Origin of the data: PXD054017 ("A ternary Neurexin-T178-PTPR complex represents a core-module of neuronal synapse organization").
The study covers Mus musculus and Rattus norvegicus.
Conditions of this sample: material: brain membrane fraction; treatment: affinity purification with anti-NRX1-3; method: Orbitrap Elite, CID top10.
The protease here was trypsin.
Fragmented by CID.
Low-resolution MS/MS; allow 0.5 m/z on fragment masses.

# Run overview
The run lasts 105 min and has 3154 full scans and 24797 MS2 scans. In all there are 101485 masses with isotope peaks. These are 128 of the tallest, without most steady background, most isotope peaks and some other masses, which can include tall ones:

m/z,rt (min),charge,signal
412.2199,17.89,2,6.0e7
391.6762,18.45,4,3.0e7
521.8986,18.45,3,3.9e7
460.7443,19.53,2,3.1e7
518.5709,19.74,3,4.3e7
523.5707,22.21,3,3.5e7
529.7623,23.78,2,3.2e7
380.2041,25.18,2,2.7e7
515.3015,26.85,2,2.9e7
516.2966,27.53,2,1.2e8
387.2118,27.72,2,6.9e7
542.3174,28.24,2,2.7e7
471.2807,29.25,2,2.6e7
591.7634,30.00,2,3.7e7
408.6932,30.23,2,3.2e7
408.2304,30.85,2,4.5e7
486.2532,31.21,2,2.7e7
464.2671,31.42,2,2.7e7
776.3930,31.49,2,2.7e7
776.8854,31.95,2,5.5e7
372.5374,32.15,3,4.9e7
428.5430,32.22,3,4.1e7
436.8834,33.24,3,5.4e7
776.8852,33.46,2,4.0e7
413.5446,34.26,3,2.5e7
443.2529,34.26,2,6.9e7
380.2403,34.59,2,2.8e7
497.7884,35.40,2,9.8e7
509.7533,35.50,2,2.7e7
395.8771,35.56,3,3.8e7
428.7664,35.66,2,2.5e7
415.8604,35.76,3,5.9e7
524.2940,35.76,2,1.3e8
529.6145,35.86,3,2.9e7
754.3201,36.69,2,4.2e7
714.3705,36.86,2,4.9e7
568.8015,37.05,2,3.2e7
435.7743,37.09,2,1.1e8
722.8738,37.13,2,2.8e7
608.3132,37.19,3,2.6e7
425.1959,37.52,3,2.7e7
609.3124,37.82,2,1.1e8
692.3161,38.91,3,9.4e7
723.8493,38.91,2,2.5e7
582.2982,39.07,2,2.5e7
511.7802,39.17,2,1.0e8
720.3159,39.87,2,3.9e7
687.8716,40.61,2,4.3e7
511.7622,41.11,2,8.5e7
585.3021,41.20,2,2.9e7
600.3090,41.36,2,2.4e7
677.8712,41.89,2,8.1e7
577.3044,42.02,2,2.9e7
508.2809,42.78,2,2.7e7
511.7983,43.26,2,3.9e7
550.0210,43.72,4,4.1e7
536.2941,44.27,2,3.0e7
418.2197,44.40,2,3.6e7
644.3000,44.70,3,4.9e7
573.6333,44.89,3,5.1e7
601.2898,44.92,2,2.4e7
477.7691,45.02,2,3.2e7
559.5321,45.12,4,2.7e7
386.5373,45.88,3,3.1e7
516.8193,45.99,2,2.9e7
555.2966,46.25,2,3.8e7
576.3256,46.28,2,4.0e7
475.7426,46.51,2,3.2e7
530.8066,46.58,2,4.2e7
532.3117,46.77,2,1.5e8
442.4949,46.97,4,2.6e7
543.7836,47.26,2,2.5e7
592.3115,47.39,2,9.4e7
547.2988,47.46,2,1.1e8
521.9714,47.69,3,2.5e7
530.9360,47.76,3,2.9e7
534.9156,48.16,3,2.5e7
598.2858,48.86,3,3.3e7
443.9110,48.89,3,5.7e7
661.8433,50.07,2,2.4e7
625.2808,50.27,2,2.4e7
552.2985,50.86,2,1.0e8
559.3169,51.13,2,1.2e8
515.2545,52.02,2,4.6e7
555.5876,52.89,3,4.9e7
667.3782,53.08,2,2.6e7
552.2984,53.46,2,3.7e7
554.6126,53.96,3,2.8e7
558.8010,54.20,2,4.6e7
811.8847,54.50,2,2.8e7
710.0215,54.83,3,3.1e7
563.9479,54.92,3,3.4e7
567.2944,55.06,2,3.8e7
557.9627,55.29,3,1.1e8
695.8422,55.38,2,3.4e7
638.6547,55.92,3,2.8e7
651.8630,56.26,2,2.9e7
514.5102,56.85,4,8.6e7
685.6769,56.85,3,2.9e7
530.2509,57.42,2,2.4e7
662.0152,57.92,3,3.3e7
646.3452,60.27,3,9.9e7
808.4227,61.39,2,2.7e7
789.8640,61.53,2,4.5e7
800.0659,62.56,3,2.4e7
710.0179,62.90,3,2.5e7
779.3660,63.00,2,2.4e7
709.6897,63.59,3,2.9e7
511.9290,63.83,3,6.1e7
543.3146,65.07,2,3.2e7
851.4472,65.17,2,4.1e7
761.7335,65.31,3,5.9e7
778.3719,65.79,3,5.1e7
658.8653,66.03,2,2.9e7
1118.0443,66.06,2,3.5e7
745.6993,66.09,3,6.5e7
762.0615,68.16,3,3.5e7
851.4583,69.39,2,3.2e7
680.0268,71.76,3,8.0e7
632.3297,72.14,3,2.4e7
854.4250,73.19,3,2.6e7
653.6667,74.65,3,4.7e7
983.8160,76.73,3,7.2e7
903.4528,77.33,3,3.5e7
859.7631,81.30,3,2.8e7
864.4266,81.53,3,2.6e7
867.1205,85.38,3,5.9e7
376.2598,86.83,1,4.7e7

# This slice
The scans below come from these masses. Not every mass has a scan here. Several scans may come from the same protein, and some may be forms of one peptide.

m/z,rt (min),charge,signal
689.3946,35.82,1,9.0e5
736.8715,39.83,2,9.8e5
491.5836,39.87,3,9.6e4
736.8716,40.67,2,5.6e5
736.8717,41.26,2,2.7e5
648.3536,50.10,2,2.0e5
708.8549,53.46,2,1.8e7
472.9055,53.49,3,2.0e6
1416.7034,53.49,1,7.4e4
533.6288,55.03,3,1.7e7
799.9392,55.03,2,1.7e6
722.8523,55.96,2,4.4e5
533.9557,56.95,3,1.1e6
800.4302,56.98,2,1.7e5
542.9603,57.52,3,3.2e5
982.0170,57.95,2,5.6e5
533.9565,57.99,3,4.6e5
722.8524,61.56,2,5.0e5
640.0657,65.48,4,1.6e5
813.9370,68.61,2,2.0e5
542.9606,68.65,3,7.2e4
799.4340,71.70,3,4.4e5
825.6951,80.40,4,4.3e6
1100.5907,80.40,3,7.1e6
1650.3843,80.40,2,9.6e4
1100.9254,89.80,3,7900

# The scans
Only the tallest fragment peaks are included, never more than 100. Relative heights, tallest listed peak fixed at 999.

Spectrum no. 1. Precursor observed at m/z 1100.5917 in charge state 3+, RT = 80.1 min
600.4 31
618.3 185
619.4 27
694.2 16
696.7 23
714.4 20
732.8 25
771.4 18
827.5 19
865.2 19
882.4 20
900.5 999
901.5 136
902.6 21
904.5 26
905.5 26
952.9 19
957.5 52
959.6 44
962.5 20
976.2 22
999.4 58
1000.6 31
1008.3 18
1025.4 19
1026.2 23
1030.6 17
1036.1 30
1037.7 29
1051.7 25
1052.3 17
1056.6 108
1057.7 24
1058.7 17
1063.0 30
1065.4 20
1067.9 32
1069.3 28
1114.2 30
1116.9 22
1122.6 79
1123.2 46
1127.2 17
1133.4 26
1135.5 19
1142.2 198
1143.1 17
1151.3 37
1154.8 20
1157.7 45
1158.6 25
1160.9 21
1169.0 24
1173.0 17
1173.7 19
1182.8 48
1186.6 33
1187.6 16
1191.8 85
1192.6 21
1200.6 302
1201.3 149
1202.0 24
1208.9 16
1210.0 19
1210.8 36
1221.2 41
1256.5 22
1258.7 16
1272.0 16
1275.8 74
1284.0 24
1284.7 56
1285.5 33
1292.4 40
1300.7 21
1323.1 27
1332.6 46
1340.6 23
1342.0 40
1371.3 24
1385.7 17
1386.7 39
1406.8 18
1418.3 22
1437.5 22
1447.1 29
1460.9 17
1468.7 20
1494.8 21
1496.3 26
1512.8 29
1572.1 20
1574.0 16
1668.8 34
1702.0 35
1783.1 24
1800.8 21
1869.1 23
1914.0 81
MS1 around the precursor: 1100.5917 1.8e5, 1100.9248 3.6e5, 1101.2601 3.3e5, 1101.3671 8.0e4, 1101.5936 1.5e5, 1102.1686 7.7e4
Peak assignments: 618.3 (y5), 900.5 (y8 +PGQ), 1056.6 (y10 +GV), 1157.7 (y11 +T), 1386.7 (y13 +TQ), 1284.7 (y25²⁺), 904.5 (b9), 1258.7 (b13), 1702.0 (b17), 1914.0 (b19 +VI), 1122.6 (b22²⁺ +TQT), 1200.6 (b24²⁺ +GV), 600.4 (y5-H2O), 882.4 (y8-H2O), 714.4 (b7-H2O), 1142.2 (b23-H2O²⁺), 1191.8 (b24-H2O²⁺), 901.5 (y8+i), 1057.7 (y10+i), 1158.6 (y11+i)
Likeliest peptide: VLAFTSIGDGPLSSDIQVITQTGVPGQPLNFK
Conf.: very high, 99%
Not ruled out: none close
Protein: Receptor-type tyrosine-protein phosphatase delta (Ptprd, Q64487)

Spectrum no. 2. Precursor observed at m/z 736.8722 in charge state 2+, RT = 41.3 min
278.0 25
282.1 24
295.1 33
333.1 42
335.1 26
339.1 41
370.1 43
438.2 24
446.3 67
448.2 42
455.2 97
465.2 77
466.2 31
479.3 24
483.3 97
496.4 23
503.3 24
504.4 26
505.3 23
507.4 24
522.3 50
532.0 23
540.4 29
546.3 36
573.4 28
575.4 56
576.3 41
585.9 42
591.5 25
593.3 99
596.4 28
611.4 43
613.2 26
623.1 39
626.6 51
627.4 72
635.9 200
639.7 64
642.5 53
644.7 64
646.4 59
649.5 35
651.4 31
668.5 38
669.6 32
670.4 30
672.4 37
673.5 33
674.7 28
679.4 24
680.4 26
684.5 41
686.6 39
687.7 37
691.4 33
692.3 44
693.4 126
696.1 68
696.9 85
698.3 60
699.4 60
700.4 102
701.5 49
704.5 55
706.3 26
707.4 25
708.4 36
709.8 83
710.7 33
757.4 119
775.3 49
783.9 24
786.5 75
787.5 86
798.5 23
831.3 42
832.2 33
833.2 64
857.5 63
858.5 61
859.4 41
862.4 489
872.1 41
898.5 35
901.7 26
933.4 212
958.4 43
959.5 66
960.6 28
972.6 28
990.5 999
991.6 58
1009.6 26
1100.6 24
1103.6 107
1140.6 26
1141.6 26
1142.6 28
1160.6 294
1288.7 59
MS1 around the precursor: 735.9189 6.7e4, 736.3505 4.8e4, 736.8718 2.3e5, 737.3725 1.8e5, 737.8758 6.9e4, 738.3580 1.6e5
Peak assignments: 333.1 (y3 +SAR), 446.3 (y4 +I), 575.4 (y5 +E), 646.4 (y6 +A), 775.3 (y7 +T[+27.9949]), 862.4 (y8 +S), 933.4 (y9 +A), 990.5 (y10 +G), 1103.6 (y11 +L), 1160.6 (y12 +G), 1288.7 (y13 +Q), 693.4 (y14²⁺ +P), 370.1 (b4), 483.3 (b5 +L), 540.4 (b6 +G), 611.4 (b7 +A), 698.3 (b8 +S), 1140.6 (b12), 757.4 (y7-H2O), 972.6 (y10-H2O), 1142.6 (y12-H2O), 635.9 (y13-H2O²⁺), 295.1 (b3-H2O), 465.2 (b5-H2O), 522.3 (b6-H2O), 593.3 (b7-H2O), 680.4 (b8-H2O), 455.2 (a5), 991.6 (y10+i)
Likeliest peptide: SPQGLGAST[+27.9949]AEISAR
Conf.: high, 90%
Not ruled out: none close
Protein: Receptor-type tyrosine-protein phosphatase delta (Ptprd, Q64487)

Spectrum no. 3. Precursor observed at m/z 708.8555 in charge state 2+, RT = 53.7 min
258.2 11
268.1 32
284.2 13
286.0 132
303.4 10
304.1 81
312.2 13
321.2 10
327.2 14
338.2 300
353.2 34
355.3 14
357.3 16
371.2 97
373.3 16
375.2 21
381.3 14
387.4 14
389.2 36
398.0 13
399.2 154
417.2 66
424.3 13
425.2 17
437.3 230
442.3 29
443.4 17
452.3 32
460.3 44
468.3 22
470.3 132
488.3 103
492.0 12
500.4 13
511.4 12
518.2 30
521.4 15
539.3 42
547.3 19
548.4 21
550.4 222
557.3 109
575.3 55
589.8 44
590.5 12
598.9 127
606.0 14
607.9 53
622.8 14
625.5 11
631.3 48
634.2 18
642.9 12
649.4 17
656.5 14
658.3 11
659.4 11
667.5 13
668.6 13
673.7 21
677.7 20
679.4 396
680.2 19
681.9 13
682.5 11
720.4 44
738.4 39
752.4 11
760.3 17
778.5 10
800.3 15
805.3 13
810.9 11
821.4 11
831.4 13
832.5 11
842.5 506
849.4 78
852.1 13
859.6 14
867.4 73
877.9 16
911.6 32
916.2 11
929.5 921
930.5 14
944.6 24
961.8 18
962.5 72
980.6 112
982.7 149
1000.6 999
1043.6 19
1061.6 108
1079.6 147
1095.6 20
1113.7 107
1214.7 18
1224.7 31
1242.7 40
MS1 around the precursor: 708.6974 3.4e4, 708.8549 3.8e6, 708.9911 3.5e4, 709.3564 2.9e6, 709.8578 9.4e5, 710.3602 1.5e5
Peak assignments: 338.2 (y2 +YR), 437.3 (y3 +V), 550.4 (y4 +L), 679.4 (y5 +E), 842.5 (y6 +Y), 929.5 (y7 +S), 1000.6 (y8 +A), 1113.7 (y9 +I), 607.9 (y10²⁺ +T), 304.1 (b3 +SDT), 417.2 (b4 +I), 488.3 (b5 +A), 575.3 (b6 +S), 738.4 (b7 +Y), 867.4 (b8 +E), 980.6 (b9 +L), 1079.6 (b10 +V), 1242.7 (b11 +Y), 911.6 (y7-H2O), 548.4 (y9-H2O²⁺), 598.9 (y10-H2O²⁺), 286.0 (b3-H2O), 399.2 (b4-H2O), 470.3 (b5-H2O), 720.4 (b7-H2O), 849.4 (b8-H2O), 962.5 (b9-H2O), 1061.6 (b10-H2O), 1224.7 (b11-H2O), 389.2 (a4), 460.3 (a5), 557.3 (b6-H2O or y9²⁺), 680.2 (y5+i), 930.5 (y7+i)
Likeliest peptide: SDTIASYELVYR
Conf.: very high, 99%
Not ruled out: none close
Protein: Receptor-type tyrosine-protein phosphatase delta (Ptprd, Q64487)

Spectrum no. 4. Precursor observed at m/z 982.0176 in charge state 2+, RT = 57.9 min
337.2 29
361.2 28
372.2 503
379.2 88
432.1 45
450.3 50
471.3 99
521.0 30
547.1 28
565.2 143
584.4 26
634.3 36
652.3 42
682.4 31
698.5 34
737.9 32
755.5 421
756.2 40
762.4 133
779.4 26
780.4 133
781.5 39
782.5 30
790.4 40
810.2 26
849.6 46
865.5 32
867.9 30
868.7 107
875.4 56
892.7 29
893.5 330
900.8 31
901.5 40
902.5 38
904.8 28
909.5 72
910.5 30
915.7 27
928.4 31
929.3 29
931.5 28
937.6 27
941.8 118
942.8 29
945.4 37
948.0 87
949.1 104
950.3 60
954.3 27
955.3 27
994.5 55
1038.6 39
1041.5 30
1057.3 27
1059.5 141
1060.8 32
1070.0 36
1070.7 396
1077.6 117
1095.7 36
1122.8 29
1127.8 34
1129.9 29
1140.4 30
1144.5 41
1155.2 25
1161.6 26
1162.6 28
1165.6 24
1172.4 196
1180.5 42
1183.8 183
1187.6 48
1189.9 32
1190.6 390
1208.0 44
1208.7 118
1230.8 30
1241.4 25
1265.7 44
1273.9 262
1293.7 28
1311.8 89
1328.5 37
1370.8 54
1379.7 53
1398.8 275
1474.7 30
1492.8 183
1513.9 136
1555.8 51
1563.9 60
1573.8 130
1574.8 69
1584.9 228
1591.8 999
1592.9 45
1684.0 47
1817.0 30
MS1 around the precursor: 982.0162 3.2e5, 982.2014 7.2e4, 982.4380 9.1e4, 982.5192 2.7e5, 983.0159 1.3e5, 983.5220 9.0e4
Peak assignments: 372.2 (y3 +PQK), 471.3 (y4 +V), 584.4 (y5 +L), 698.5 (y6 +N), 755.5 (y7 +G), 868.7 (y8 +I), 1070.7 (y10 +TT), 1183.8 (y11 +I), 1311.8 (y12 +Q), 1398.8 (y13 +S), 1513.9 (y14 +D), 1584.9 (y15 +A), 1684.0 (y16 +V), 379.2 (b3 +[+27.9949]-HNV), 450.3 (b4 +A), 565.2 (b5 +D), 652.3 (b6 +S), 780.4 (b7 +Q), 893.5 (b8 +I), 994.5 (b9 +T), 1095.7 (b10 +T), 1208.7 (b11 +I), 1265.7 (b12 +G), 1379.7 (b13 +N), 1492.8 (b14 +L), 1591.8 (b15 +V), 1817.0 (b17 +PQ), 1293.7 (y12-H2O), 361.2 (b3-H2O), 634.3 (b6-H2O), 762.4 (b7-H2O), 875.4 (b8-H2O), 1077.6 (b10-H2O), 1190.6 (b11-H2O), 1474.7 (b14-H2O), 1573.8 (b15-H2O), 865.5 (a8), 1563.9 (a15), 781.5 (b7+i), 1592.9 (b15+i)
Likeliest peptide: [+27.9949]-HNVADSQITTIGNLVPQK
Conf.: moderate, 80%
Not ruled out: none close
Protein: Receptor-type tyrosine-protein phosphatase delta (Ptprd, Q64487), if the peptide is right

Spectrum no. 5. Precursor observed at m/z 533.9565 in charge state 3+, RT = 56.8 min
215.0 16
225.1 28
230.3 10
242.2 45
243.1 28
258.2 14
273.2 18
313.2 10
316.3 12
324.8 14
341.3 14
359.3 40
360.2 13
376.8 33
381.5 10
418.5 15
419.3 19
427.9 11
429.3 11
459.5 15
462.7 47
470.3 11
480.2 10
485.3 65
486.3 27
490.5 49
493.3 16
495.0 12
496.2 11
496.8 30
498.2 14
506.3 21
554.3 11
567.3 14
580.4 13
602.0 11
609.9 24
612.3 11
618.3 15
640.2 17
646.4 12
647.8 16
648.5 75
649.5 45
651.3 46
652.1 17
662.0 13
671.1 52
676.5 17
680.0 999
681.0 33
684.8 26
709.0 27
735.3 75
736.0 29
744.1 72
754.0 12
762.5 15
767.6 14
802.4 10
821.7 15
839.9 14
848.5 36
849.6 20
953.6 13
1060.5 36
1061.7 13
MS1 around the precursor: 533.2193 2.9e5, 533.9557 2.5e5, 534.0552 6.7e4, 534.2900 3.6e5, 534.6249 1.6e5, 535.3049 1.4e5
Peak assignments: 485.3 (y3 +YFR), 648.5 (y4 +Y), 848.5 (y6 +SL), 1060.5 (y8 +PN[+0.9840]), 651.3 (y10²⁺ +LK), 680.0 (y11²⁺ +G), 744.1 (y12²⁺ +Q), 242.2 (b2 +LQ), 376.8 (b7²⁺), 671.1 (y11-H2O²⁺), 225.1 (b2-NH3), 486.3 (y3+i), 849.6 (y6+i), 1061.7 (y8+i)
Likeliest peptide: LQGLKPN[+0.9840]SLYYFR
Conf.: high, 95%
Not ruled out: none close
Protein: Receptor-type tyrosine-protein phosphatase delta (Ptprd, Q64487)

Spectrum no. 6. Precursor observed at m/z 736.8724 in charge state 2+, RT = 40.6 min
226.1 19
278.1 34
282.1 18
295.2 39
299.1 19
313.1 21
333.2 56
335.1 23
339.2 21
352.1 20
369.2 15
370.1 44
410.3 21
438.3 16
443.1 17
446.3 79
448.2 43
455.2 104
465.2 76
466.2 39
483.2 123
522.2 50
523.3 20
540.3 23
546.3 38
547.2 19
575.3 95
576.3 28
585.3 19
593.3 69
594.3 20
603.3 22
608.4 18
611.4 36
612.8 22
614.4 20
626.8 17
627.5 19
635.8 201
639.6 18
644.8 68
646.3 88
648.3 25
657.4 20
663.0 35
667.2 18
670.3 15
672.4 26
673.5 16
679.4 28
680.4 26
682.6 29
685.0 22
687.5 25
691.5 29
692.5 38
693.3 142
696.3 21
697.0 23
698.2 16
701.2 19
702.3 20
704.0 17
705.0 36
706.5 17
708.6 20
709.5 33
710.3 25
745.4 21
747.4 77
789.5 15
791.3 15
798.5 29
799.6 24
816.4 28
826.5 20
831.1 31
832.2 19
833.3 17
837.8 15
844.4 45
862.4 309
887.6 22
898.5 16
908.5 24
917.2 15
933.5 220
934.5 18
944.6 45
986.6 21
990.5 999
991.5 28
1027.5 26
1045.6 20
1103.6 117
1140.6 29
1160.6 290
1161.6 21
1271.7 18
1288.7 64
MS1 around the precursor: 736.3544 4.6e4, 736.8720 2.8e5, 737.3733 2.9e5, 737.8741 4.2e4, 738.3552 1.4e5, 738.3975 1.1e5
Same precursor as scan 2. A modification may sit on another residue here, which would move the fragments between the two sites. Shared peaks include that scan's y6, y8, y9, y10, y11, y12, y13 and y14²⁺.
Peak assignments: 333.2 (y3 +SAR), 446.3 (y4 +I), 575.3 (y5 +E), 646.3 (y6 +A), 747.4 (y7 +T), 862.4 (y8 +S[+27.9949]), 933.5 (y9 +A), 990.5 (y10 +G), 1103.6 (y11 +L), 1160.6 (y12 +G), 1288.7 (y13 +Q), 644.8 (y13²⁺), 693.3 (y14²⁺ +P), 313.1 (b3 +SPQ), 370.1 (b4 +G), 483.2 (b5 +L), 540.3 (b6 +G), 611.4 (b7 +A), 1027.5 (b11), 1140.6 (b12 +I), 844.4 (y8-H2O), 635.8 (y13-H2O²⁺), 295.2 (b3-H2O), 352.1 (b4-H2O), 465.2 (b5-H2O), 522.2 (b6-H2O), 593.3 (b7-H2O), 455.2 (a5), 576.3 (y5+i), 934.5 (y9+i), 991.5 (y10+i), 1161.6 (y12+i)
Likeliest peptide: SPQGLGAS[+27.9949]TAEISAR
Conf.: moderate, 80%
Not ruled out: SPQGLGAST[+27.9949]AEISAR - very low, 10%
Protein: Receptor-type tyrosine-protein phosphatase delta (Ptprd, Q64487)

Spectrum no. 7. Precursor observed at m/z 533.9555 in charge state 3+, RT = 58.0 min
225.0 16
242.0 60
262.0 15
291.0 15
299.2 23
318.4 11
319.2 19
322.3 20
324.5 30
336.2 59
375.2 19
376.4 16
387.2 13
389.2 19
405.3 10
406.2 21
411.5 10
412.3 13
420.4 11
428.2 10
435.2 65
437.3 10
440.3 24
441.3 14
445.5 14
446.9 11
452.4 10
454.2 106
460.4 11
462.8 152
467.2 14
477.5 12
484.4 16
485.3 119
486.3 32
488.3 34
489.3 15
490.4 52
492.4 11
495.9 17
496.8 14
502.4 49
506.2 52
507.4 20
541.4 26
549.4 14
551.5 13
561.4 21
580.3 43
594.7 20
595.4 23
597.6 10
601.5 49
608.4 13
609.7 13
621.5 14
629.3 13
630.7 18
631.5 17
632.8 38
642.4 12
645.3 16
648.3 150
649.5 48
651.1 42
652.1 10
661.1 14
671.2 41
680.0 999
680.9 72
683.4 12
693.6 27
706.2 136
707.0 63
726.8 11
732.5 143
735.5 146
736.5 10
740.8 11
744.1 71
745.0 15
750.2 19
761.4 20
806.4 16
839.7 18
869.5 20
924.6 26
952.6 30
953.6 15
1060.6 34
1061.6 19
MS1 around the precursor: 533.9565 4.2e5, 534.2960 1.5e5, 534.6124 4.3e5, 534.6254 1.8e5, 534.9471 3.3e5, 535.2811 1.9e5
Same precursor as scan 5. Shared peaks include that scan's b2, y3, y4, y8, y11²⁺ and y12²⁺.
Peak assignments: 485.3 (y3 +YFR), 648.3 (y4 +Y), 761.4 (y5 +L), 1060.6 (y8 +PN[+0.9840]S), 594.7 (y9²⁺ +K), 680.0 (y11²⁺ +GL), 744.1 (y12²⁺ +Q), 242.0 (b2 +LQ), 299.2 (b3 +G), 952.6 (b9), 486.3 (y3+i), 649.5 (y4+i), 953.6 (b9+i), 1061.6 (y8+i)
Likeliest peptide: LQGLKPN[+0.9840]SLYYFR
Conf.: high, 95%
Not ruled out: none close
Protein: Receptor-type tyrosine-protein phosphatase delta (Ptprd, Q64487)

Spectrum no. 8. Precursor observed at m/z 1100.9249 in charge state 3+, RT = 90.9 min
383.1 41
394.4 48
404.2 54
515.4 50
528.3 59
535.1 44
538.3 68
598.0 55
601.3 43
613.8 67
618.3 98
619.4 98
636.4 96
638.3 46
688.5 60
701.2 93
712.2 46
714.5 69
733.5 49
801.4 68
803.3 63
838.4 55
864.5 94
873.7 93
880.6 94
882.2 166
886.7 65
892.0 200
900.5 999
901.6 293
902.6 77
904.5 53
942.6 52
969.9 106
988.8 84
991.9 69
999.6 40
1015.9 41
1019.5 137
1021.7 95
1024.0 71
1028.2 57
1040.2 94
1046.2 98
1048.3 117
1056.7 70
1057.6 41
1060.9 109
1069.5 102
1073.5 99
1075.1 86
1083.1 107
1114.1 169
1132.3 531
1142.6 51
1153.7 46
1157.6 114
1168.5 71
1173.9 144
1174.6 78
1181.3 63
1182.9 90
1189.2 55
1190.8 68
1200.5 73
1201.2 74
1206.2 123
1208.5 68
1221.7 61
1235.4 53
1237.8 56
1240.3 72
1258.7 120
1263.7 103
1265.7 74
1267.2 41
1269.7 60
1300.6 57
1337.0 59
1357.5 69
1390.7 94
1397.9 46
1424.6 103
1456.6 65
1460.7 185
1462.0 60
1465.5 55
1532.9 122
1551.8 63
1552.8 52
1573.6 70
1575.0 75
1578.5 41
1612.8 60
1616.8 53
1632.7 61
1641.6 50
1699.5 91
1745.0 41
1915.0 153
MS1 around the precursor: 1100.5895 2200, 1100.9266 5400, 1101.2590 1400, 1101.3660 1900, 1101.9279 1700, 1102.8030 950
Peak assignments: 618.3 (y5), 803.3 (y7 +GQ), 900.5 (y8 +P), 999.6 (y9 +V), 1157.6 (y11 +TG), 864.5 (y16²⁺), 1021.7 (y19²⁺ +SDI), 904.5 (b9), 1258.7 (b13), 1460.7 (b15 +SD), 1390.7 (b28²⁺), 1153.7 (b12-H2O), 892.0 (b18-H2O²⁺), 901.6 (y8+i)
Likeliest peptide: VLAFTSIGDGPLSSDIQVITQTGVPGQPLNFK picked at isotope +1
Conf.: low, 55%
Not ruled out: VLAFTSIGDGPLSSDIQ[+0.9840]VITQTGVPGQPLNFK - very low, 30%
Protein: Receptor-type tyrosine-protein phosphatase delta (Ptprd, Q64487)

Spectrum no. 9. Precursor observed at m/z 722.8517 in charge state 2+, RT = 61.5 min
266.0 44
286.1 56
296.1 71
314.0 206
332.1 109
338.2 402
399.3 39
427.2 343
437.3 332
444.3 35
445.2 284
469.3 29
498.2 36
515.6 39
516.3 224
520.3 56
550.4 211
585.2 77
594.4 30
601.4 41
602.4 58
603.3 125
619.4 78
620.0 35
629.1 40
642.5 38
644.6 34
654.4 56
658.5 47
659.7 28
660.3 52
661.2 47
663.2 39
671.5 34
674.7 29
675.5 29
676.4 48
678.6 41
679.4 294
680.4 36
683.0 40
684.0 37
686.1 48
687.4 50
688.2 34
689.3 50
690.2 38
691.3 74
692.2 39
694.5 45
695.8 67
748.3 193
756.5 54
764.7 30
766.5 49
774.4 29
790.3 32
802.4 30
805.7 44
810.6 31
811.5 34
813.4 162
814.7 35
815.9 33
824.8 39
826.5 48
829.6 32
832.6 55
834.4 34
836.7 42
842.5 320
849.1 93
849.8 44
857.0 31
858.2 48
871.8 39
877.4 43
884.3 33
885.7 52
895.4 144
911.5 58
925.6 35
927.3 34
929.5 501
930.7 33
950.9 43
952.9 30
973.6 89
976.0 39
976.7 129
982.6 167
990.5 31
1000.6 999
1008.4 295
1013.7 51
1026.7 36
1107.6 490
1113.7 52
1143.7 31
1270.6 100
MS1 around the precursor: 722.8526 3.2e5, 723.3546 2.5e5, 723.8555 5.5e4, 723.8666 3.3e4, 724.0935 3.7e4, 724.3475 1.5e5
Compared with scan 3, this peptide measures about 27.99 Da heavier. Shared peaks include that scan's y2, y3, y4, y5, y6, y7, y8 and y9. Shifted by that mass: scan 3's b3 to 332.1, b4 to 445.2, b5 to 516.3, b6 to 603.3, b7 to 766.5.
Peak assignments: 338.2 (y2 +YR), 437.3 (y3 +V), 550.4 (y4 +L), 679.4 (y5 +E), 842.5 (y6 +Y), 929.5 (y7 +S), 1000.6 (y8 +A), 1113.7 (y9 +I), 332.1 (b3 +[+27.9949]-SDT), 445.2 (b4 +I), 516.3 (b5 +A), 603.3 (b6 +S), 766.5 (b7 +Y), 895.4 (b8 +E), 1008.4 (b9 +L), 1107.6 (b10 +V), 1270.6 (b11 +Y), 911.5 (y7-H2O), 982.6 (y8-H2O), 314.0 (b3-H2O), 427.2 (b4-H2O), 498.2 (b5-H2O), 585.2 (b6-H2O), 748.3 (b7-H2O), 877.4 (b8-H2O), 990.5 (b9-H2O), 680.4 (y5+i), 930.7 (y7+i)
Likeliest peptide: [+27.9949]-SDTIASYELVYR
Conf.: high, 85%
Not ruled out: none close
Protein: Receptor-type tyrosine-protein phosphatase delta (Ptprd, Q64487)

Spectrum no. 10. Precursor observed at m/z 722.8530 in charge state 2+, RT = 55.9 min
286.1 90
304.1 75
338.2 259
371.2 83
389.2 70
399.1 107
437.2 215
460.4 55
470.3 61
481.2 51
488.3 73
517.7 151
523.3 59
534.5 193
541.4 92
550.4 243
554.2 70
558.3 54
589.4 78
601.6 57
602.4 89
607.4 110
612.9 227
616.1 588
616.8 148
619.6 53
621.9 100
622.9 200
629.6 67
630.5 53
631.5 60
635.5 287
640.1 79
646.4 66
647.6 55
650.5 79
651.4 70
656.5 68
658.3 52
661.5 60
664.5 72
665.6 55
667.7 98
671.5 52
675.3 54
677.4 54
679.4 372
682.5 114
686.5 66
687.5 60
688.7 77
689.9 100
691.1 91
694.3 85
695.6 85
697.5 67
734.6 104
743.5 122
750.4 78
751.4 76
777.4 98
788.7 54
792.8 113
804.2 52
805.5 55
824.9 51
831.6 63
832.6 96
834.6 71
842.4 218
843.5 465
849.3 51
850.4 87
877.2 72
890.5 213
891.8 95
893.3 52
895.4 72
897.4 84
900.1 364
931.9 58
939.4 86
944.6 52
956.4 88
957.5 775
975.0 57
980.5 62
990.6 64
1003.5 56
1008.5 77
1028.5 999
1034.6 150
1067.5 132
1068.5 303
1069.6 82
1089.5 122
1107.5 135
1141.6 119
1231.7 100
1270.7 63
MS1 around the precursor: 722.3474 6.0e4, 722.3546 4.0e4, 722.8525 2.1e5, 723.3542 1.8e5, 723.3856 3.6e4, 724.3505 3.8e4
The same precursor as scan 9, but 6 min earlier. A modification may sit on another residue here, which would move the fragments between the two sites. The peaks in common include scan 9's b9, b10, b11, y2, y3, y4, y5 and y6.
Peak assignments: 338.2 (y2 +YR), 437.2 (y3 +V), 550.4 (y4 +L), 679.4 (y5 +E), 842.4 (y6 +Y), 957.5 (y7 +S[+27.9949]), 1028.5 (y8 +A), 1141.6 (y9 +I), 621.9 (y10²⁺ +T), 304.1 (b3 +SDT), 488.3 (b5 +IA), 895.4 (b8 +S[+27.9949]YE), 1008.5 (b9 +L), 1107.5 (b10 +V), 1270.7 (b11 +Y), 286.1 (b3-H2O), 399.1 (b4-H2O), 1089.5 (b10-H2O), 389.2 (a4)
Likeliest peptide: SDTIAS[+27.9949]YELVYR
Conf.: high, 90%
Not ruled out: none close
Protein: Receptor-type tyrosine-protein phosphatase delta (Ptprd, Q64487)

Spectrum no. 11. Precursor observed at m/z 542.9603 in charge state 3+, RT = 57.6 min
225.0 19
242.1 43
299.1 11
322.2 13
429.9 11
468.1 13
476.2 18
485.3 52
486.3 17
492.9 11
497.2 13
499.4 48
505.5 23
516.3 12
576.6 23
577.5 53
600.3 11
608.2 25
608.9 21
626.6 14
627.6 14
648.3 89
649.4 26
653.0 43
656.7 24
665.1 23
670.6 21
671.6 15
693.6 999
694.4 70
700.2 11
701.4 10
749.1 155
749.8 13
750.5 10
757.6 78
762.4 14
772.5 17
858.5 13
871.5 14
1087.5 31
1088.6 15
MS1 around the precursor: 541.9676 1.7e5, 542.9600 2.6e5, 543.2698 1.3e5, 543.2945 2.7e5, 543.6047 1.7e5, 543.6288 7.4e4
Relative to scan 5, the neutral mass is about 27.01 Da heavier. Shared peaks include scan 5's b2, y3 and y4. Shifted by that mass, divided by the ion's charge: that scan's y8 to 1087.5, y10²⁺ to 665.1, y11²⁺ to 693.6, y12²⁺ to 757.6.
Peak assignments: 485.3 (y3 +YFR), 648.3 (y4 +Y), 1087.5 (y8), 608.2 (y9²⁺ +K), 665.1 (y10²⁺ +L), 693.6 (y11²⁺ +G), 757.6 (y12²⁺ +Q), 505.5 (y12³⁺), 242.1 (b2 +LQ), 486.3 (y3+i), 649.4 (y4+i), 1088.6 (y8+i)
Likeliest peptide: LQGLKPNS[+27.9949]LYYFR
Conf.: high, 85%
Not ruled out: none close
Protein: Receptor-type tyrosine-protein phosphatase delta (Ptprd, Q64487)

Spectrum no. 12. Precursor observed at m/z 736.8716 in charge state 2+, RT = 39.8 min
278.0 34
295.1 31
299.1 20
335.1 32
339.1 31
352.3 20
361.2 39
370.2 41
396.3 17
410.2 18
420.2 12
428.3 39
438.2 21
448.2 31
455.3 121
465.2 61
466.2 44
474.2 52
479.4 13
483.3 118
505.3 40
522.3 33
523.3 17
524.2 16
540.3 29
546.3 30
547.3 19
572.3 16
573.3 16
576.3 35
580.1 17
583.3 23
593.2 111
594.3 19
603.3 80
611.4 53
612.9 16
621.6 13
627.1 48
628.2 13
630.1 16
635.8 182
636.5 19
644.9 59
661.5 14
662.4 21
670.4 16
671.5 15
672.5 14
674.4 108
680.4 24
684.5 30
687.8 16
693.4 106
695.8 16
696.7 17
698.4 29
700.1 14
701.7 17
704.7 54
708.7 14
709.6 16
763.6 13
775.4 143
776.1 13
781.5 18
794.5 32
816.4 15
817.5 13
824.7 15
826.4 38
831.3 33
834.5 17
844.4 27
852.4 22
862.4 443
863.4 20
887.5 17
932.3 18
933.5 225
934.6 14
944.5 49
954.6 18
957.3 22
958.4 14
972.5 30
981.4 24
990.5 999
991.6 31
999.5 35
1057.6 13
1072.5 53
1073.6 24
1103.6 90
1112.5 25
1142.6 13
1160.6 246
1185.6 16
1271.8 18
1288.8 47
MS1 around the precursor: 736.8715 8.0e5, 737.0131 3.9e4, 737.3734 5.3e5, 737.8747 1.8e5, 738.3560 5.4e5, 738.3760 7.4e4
The same precursor as scan 2. A modification may sit on another residue here, which would move the fragments between the two sites. Shared peaks include that scan's y7, y8, y9, y10, y11, y12, y13 and y14²⁺.
Peak assignments: 361.2 (y3 +S[+27.9949]AR), 474.2 (y4 +I), 603.3 (y5 +E), 674.4 (y6 +A), 775.4 (y7 +T), 862.4 (y8 +S), 933.5 (y9 +A), 990.5 (y10 +G), 1103.6 (y11 +L), 1160.6 (y12 +G), 1288.8 (y13 +Q), 644.9 (y13²⁺), 693.4 (y14²⁺ +P), 370.2 (b4), 483.3 (b5 +L), 540.3 (b6 +G), 611.4 (b7 +A), 698.4 (b8 +S), 999.5 (b11 +TAE), 1112.5 (b12 +I), 844.4 (y8-H2O), 972.5 (y10-H2O), 635.8 (y13-H2O²⁺), 295.1 (b3-H2O), 352.3 (b4-H2O), 465.2 (b5-H2O), 522.3 (b6-H2O), 593.2 (b7-H2O), 680.4 (b8-H2O), 852.4 (b10-H2O), 981.4 (b11-H2O), 455.3 (a5), 583.3 (a7), 863.4 (y8+i), 934.6 (y9+i), 991.6 (y10+i)
Likeliest peptide: SPQGLGASTAEIS[+27.9949]AR
Conf.: high, 85%
Not ruled out: none close
Protein: Receptor-type tyrosine-protein phosphatase delta (Ptprd, Q64487)

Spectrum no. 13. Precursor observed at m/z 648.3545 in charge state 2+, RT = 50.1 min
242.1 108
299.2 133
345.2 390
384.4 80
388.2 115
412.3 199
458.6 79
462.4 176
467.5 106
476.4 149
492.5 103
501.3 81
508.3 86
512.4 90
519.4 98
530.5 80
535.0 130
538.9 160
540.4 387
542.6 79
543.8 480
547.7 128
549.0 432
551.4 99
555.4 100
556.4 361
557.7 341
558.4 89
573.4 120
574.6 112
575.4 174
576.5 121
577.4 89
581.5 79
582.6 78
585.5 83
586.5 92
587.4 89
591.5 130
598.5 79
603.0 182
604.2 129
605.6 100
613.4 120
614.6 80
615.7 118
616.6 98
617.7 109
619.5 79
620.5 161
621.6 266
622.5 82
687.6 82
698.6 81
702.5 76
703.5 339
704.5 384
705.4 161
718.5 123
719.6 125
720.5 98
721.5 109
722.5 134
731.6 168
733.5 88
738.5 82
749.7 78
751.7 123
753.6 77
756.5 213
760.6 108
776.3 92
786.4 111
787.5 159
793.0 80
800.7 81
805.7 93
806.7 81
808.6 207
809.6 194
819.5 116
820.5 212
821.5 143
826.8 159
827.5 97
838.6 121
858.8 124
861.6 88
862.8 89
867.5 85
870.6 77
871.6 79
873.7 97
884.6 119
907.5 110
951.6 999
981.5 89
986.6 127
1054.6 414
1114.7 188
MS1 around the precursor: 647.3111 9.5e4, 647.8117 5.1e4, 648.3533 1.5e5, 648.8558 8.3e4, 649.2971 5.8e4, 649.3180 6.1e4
Compared with scan 7, the neutral mass is about 304.15 Da lighter. The peaks in common include that scan's b2 and b3. Moved by the same mass: scan 7's y8 to 756.5 (y6 here).
Peak assignments: 345.2 (y2 +YY), 756.5 (y6), 884.6 (y7 +K), 1054.6 (y9 +GL), 242.1 (b2 +LQ), 299.2 (b3 +G), 412.3 (b4 +L), 540.4 (b5 +K), 838.6 (b8 +PNS), 951.6 (b9 +L), 1114.7 (b10 +Y), 619.5 (b6-H2O), 820.5 (b8-H2O)
Likeliest peptide: LQGLKPNSLYY
Conf.: very high, 99%
Not ruled out: none close
Protein: Receptor-type tyrosine-protein phosphatase delta (Ptprd, Q64487)

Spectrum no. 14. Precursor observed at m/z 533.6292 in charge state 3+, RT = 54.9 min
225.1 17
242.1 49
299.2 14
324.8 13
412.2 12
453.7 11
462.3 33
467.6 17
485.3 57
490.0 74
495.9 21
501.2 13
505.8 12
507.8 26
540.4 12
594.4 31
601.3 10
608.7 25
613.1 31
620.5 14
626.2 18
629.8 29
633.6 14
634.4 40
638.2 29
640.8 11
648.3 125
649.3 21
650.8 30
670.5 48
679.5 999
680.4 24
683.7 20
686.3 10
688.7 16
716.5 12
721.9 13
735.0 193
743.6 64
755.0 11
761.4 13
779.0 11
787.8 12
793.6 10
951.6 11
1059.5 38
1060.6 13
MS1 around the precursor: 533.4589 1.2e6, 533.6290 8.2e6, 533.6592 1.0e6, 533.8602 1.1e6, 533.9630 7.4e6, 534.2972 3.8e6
Relative to scan 7, this peptide measures about 0.98 Da lighter. Recurring here: scan 7's b2, y3, y4 and y9²⁺.
Peak assignments: 485.3 (y3 +YFR), 648.3 (y4 +Y), 1059.5 (y8), 594.4 (y9²⁺ +K), 650.8 (y10²⁺ +L), 679.5 (y11²⁺ +G), 743.6 (y12²⁺ +Q), 242.1 (b2 +LQ), 670.5 (y11-H2O²⁺), 649.3 (y4+i), 1060.6 (y8+i)
Likeliest peptide: LQGLKPNSLYYFR
Conf.: very high, 99%
Not ruled out: none close
Protein: Receptor-type tyrosine-protein phosphatase delta (Ptprd, Q64487)

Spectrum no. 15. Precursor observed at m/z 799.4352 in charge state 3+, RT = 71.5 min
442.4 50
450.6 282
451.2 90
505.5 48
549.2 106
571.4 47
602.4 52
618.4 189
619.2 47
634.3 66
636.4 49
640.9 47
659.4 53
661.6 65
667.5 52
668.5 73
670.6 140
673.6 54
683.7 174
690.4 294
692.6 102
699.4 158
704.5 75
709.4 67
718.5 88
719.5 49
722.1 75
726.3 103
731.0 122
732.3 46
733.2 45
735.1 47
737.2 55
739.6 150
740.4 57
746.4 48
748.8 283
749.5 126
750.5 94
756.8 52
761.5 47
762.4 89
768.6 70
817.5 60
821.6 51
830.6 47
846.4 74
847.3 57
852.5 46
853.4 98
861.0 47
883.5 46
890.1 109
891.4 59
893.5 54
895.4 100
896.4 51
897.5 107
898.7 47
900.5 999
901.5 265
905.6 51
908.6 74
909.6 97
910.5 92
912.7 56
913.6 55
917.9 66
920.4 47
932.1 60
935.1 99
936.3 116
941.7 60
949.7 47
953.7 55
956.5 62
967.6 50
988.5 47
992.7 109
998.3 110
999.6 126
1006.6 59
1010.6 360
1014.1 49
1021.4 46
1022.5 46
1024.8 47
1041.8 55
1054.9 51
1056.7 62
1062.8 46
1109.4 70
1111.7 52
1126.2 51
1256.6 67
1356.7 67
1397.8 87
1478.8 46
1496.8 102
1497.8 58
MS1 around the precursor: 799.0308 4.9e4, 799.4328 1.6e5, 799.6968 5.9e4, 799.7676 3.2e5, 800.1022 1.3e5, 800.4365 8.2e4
Against scan 1, the neutral mass is about 903.47 Da lighter. The peaks in common include scan 1's y5 and y8. Moved by the same mass, divided by the ion's charge: that scan's b19 to 1010.6 (b10 here), b24²⁺ to 748.8 (b15²⁺ here).
Peak assignments: 618.4 (y5), 746.4 (y6 +Q), 900.5 (y8 +PG), 451.2 (y8²⁺), 999.6 (y9 +V), 897.5 (b9), 1010.6 (b10 +I), 1111.7 (b11 +T), 1397.8 (b14 +QTG), 699.4 (b14²⁺), 1496.8 (b15 +V), 748.8 (b15²⁺), 890.1 (b18²⁺ +PGQ), 883.5 (y8-NH3), 690.4 (b14-H2O²⁺), 1478.8 (b15-H2O), 619.2 (y5+i), 898.7 (b9+i), 901.5 (y8+i), 1497.8 (b15+i)
Likeliest peptide: GPLSSDIQVITQTGVPGQPLNFK
Conf.: very high, 99%
Not ruled out: none close
Protein: Receptor-type tyrosine-protein phosphatase delta (Ptprd, Q64487)

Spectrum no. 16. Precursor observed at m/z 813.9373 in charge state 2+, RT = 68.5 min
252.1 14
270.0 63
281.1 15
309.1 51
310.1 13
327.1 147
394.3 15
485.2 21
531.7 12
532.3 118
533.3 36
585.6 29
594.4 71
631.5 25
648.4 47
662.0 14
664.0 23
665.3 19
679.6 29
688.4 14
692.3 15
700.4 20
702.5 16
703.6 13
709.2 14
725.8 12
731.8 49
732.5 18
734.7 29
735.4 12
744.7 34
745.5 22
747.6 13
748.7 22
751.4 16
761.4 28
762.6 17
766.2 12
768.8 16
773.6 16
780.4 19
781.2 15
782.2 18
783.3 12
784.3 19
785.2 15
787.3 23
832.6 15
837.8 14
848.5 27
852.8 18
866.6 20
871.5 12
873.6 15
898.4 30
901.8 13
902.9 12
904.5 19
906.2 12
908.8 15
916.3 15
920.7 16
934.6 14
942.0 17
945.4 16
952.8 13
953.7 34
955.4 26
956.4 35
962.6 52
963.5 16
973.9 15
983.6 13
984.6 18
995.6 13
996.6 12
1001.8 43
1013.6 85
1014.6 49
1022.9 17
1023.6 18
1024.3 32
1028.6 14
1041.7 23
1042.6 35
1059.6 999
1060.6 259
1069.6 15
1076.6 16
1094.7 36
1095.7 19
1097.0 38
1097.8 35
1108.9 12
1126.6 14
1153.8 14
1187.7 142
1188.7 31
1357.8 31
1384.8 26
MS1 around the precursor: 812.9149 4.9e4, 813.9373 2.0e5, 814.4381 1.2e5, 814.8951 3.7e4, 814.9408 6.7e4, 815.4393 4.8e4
Relative to scan 14, this peptide measures about 27.99 Da heavier. Recurring here: that scan's y3, y4, y8, y9²⁺ and y11²⁺. Moved by the same mass: scan 14's b2 to 270.0.
Peak assignments: 485.2 (y3 +YFR), 648.4 (y4 +Y), 1059.6 (y8), 1187.7 (y9 +K), 594.4 (y9²⁺), 1357.8 (y11 +GL), 679.6 (y11²⁺), 270.0 (b2 +[+27.9949]-LQ), 327.1 (b3 +G), 866.6 (b8), 1042.6 (y8-NH3), 309.1 (b3-H2O), 1060.6 (y8+i), 1188.7 (y9+i)
Likeliest peptide: [+27.9949]-LQGLKPNSLYYFR
Conf.: high, 85%
Not ruled out: none close
Protein: Receptor-type tyrosine-protein phosphatase delta (Ptprd, Q64487)

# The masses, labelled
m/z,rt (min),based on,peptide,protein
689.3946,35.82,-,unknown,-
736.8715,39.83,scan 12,SPQGLGASTAEIS[+27.9949]AR,Ptprd
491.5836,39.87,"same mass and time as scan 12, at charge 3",SPQGLGASTAEIS[+27.9949]AR,Ptprd
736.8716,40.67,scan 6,SPQGLGAS[+27.9949]TAEISAR (site uncertain),Ptprd
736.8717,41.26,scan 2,SPQGLGAST[+27.9949]AEISAR,Ptprd
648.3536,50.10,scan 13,LQGLKPNSLYY,Ptprd
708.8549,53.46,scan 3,SDTIASYELVYR,Ptprd
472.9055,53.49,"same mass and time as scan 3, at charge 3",SDTIASYELVYR,Ptprd
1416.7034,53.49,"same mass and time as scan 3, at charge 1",SDTIASYELVYR,Ptprd
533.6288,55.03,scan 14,LQGLKPNSLYYFR,Ptprd
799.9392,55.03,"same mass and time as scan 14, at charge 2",LQGLKPNSLYYFR,Ptprd
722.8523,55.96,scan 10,SDTIAS[+27.9949]YELVYR,Ptprd
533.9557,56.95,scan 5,LQGLKPN[+0.9840]SLYYFR,Ptprd
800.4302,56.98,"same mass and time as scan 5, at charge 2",LQGLKPN[+0.9840]SLYYFR,Ptprd
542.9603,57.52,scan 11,LQGLKPNS[+27.9949]LYYFR,Ptprd
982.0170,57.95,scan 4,[+27.9949]-HNVADSQITTIGNLVPQK (uncertain),"Ptprd, if the peptide is right"
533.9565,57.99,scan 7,LQGLKPN[+0.9840]SLYYFR,Ptprd
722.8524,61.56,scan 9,[+27.9949]-SDTIASYELVYR,Ptprd
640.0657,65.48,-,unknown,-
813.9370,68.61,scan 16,[+27.9949]-LQGLKPNSLYYFR,Ptprd
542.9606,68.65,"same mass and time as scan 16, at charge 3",[+27.9949]-LQGLKPNSLYYFR,Ptprd
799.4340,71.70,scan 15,GPLSSDIQVITQTGVPGQPLNFK,Ptprd
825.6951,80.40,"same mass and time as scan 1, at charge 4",VLAFTSIGDGPLSSDIQVITQTGVPGQPLNFK,Ptprd
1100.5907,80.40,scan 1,VLAFTSIGDGPLSSDIQVITQTGVPGQPLNFK,Ptprd
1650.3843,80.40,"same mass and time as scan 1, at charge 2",VLAFTSIGDGPLSSDIQVITQTGVPGQPLNFK,Ptprd
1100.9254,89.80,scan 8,VLAFTSIGDGPLSSDIQVITQTGVPGQPLNFK picked at isotope +1 (uncertain),Ptprd

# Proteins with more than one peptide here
- Scans 1, 2, 3, 5, 6, 7, 8, 9, 10, 11, 12, 13, 14, 15 and 16: 6 peptides of Receptor-type tyrosine-protein phosphatase delta (Ptprd, Q64487). These scans cover residues 492-523, 541-552, 572-584 and 589-603 of its 1912 residues. Scan 4 may belong here too.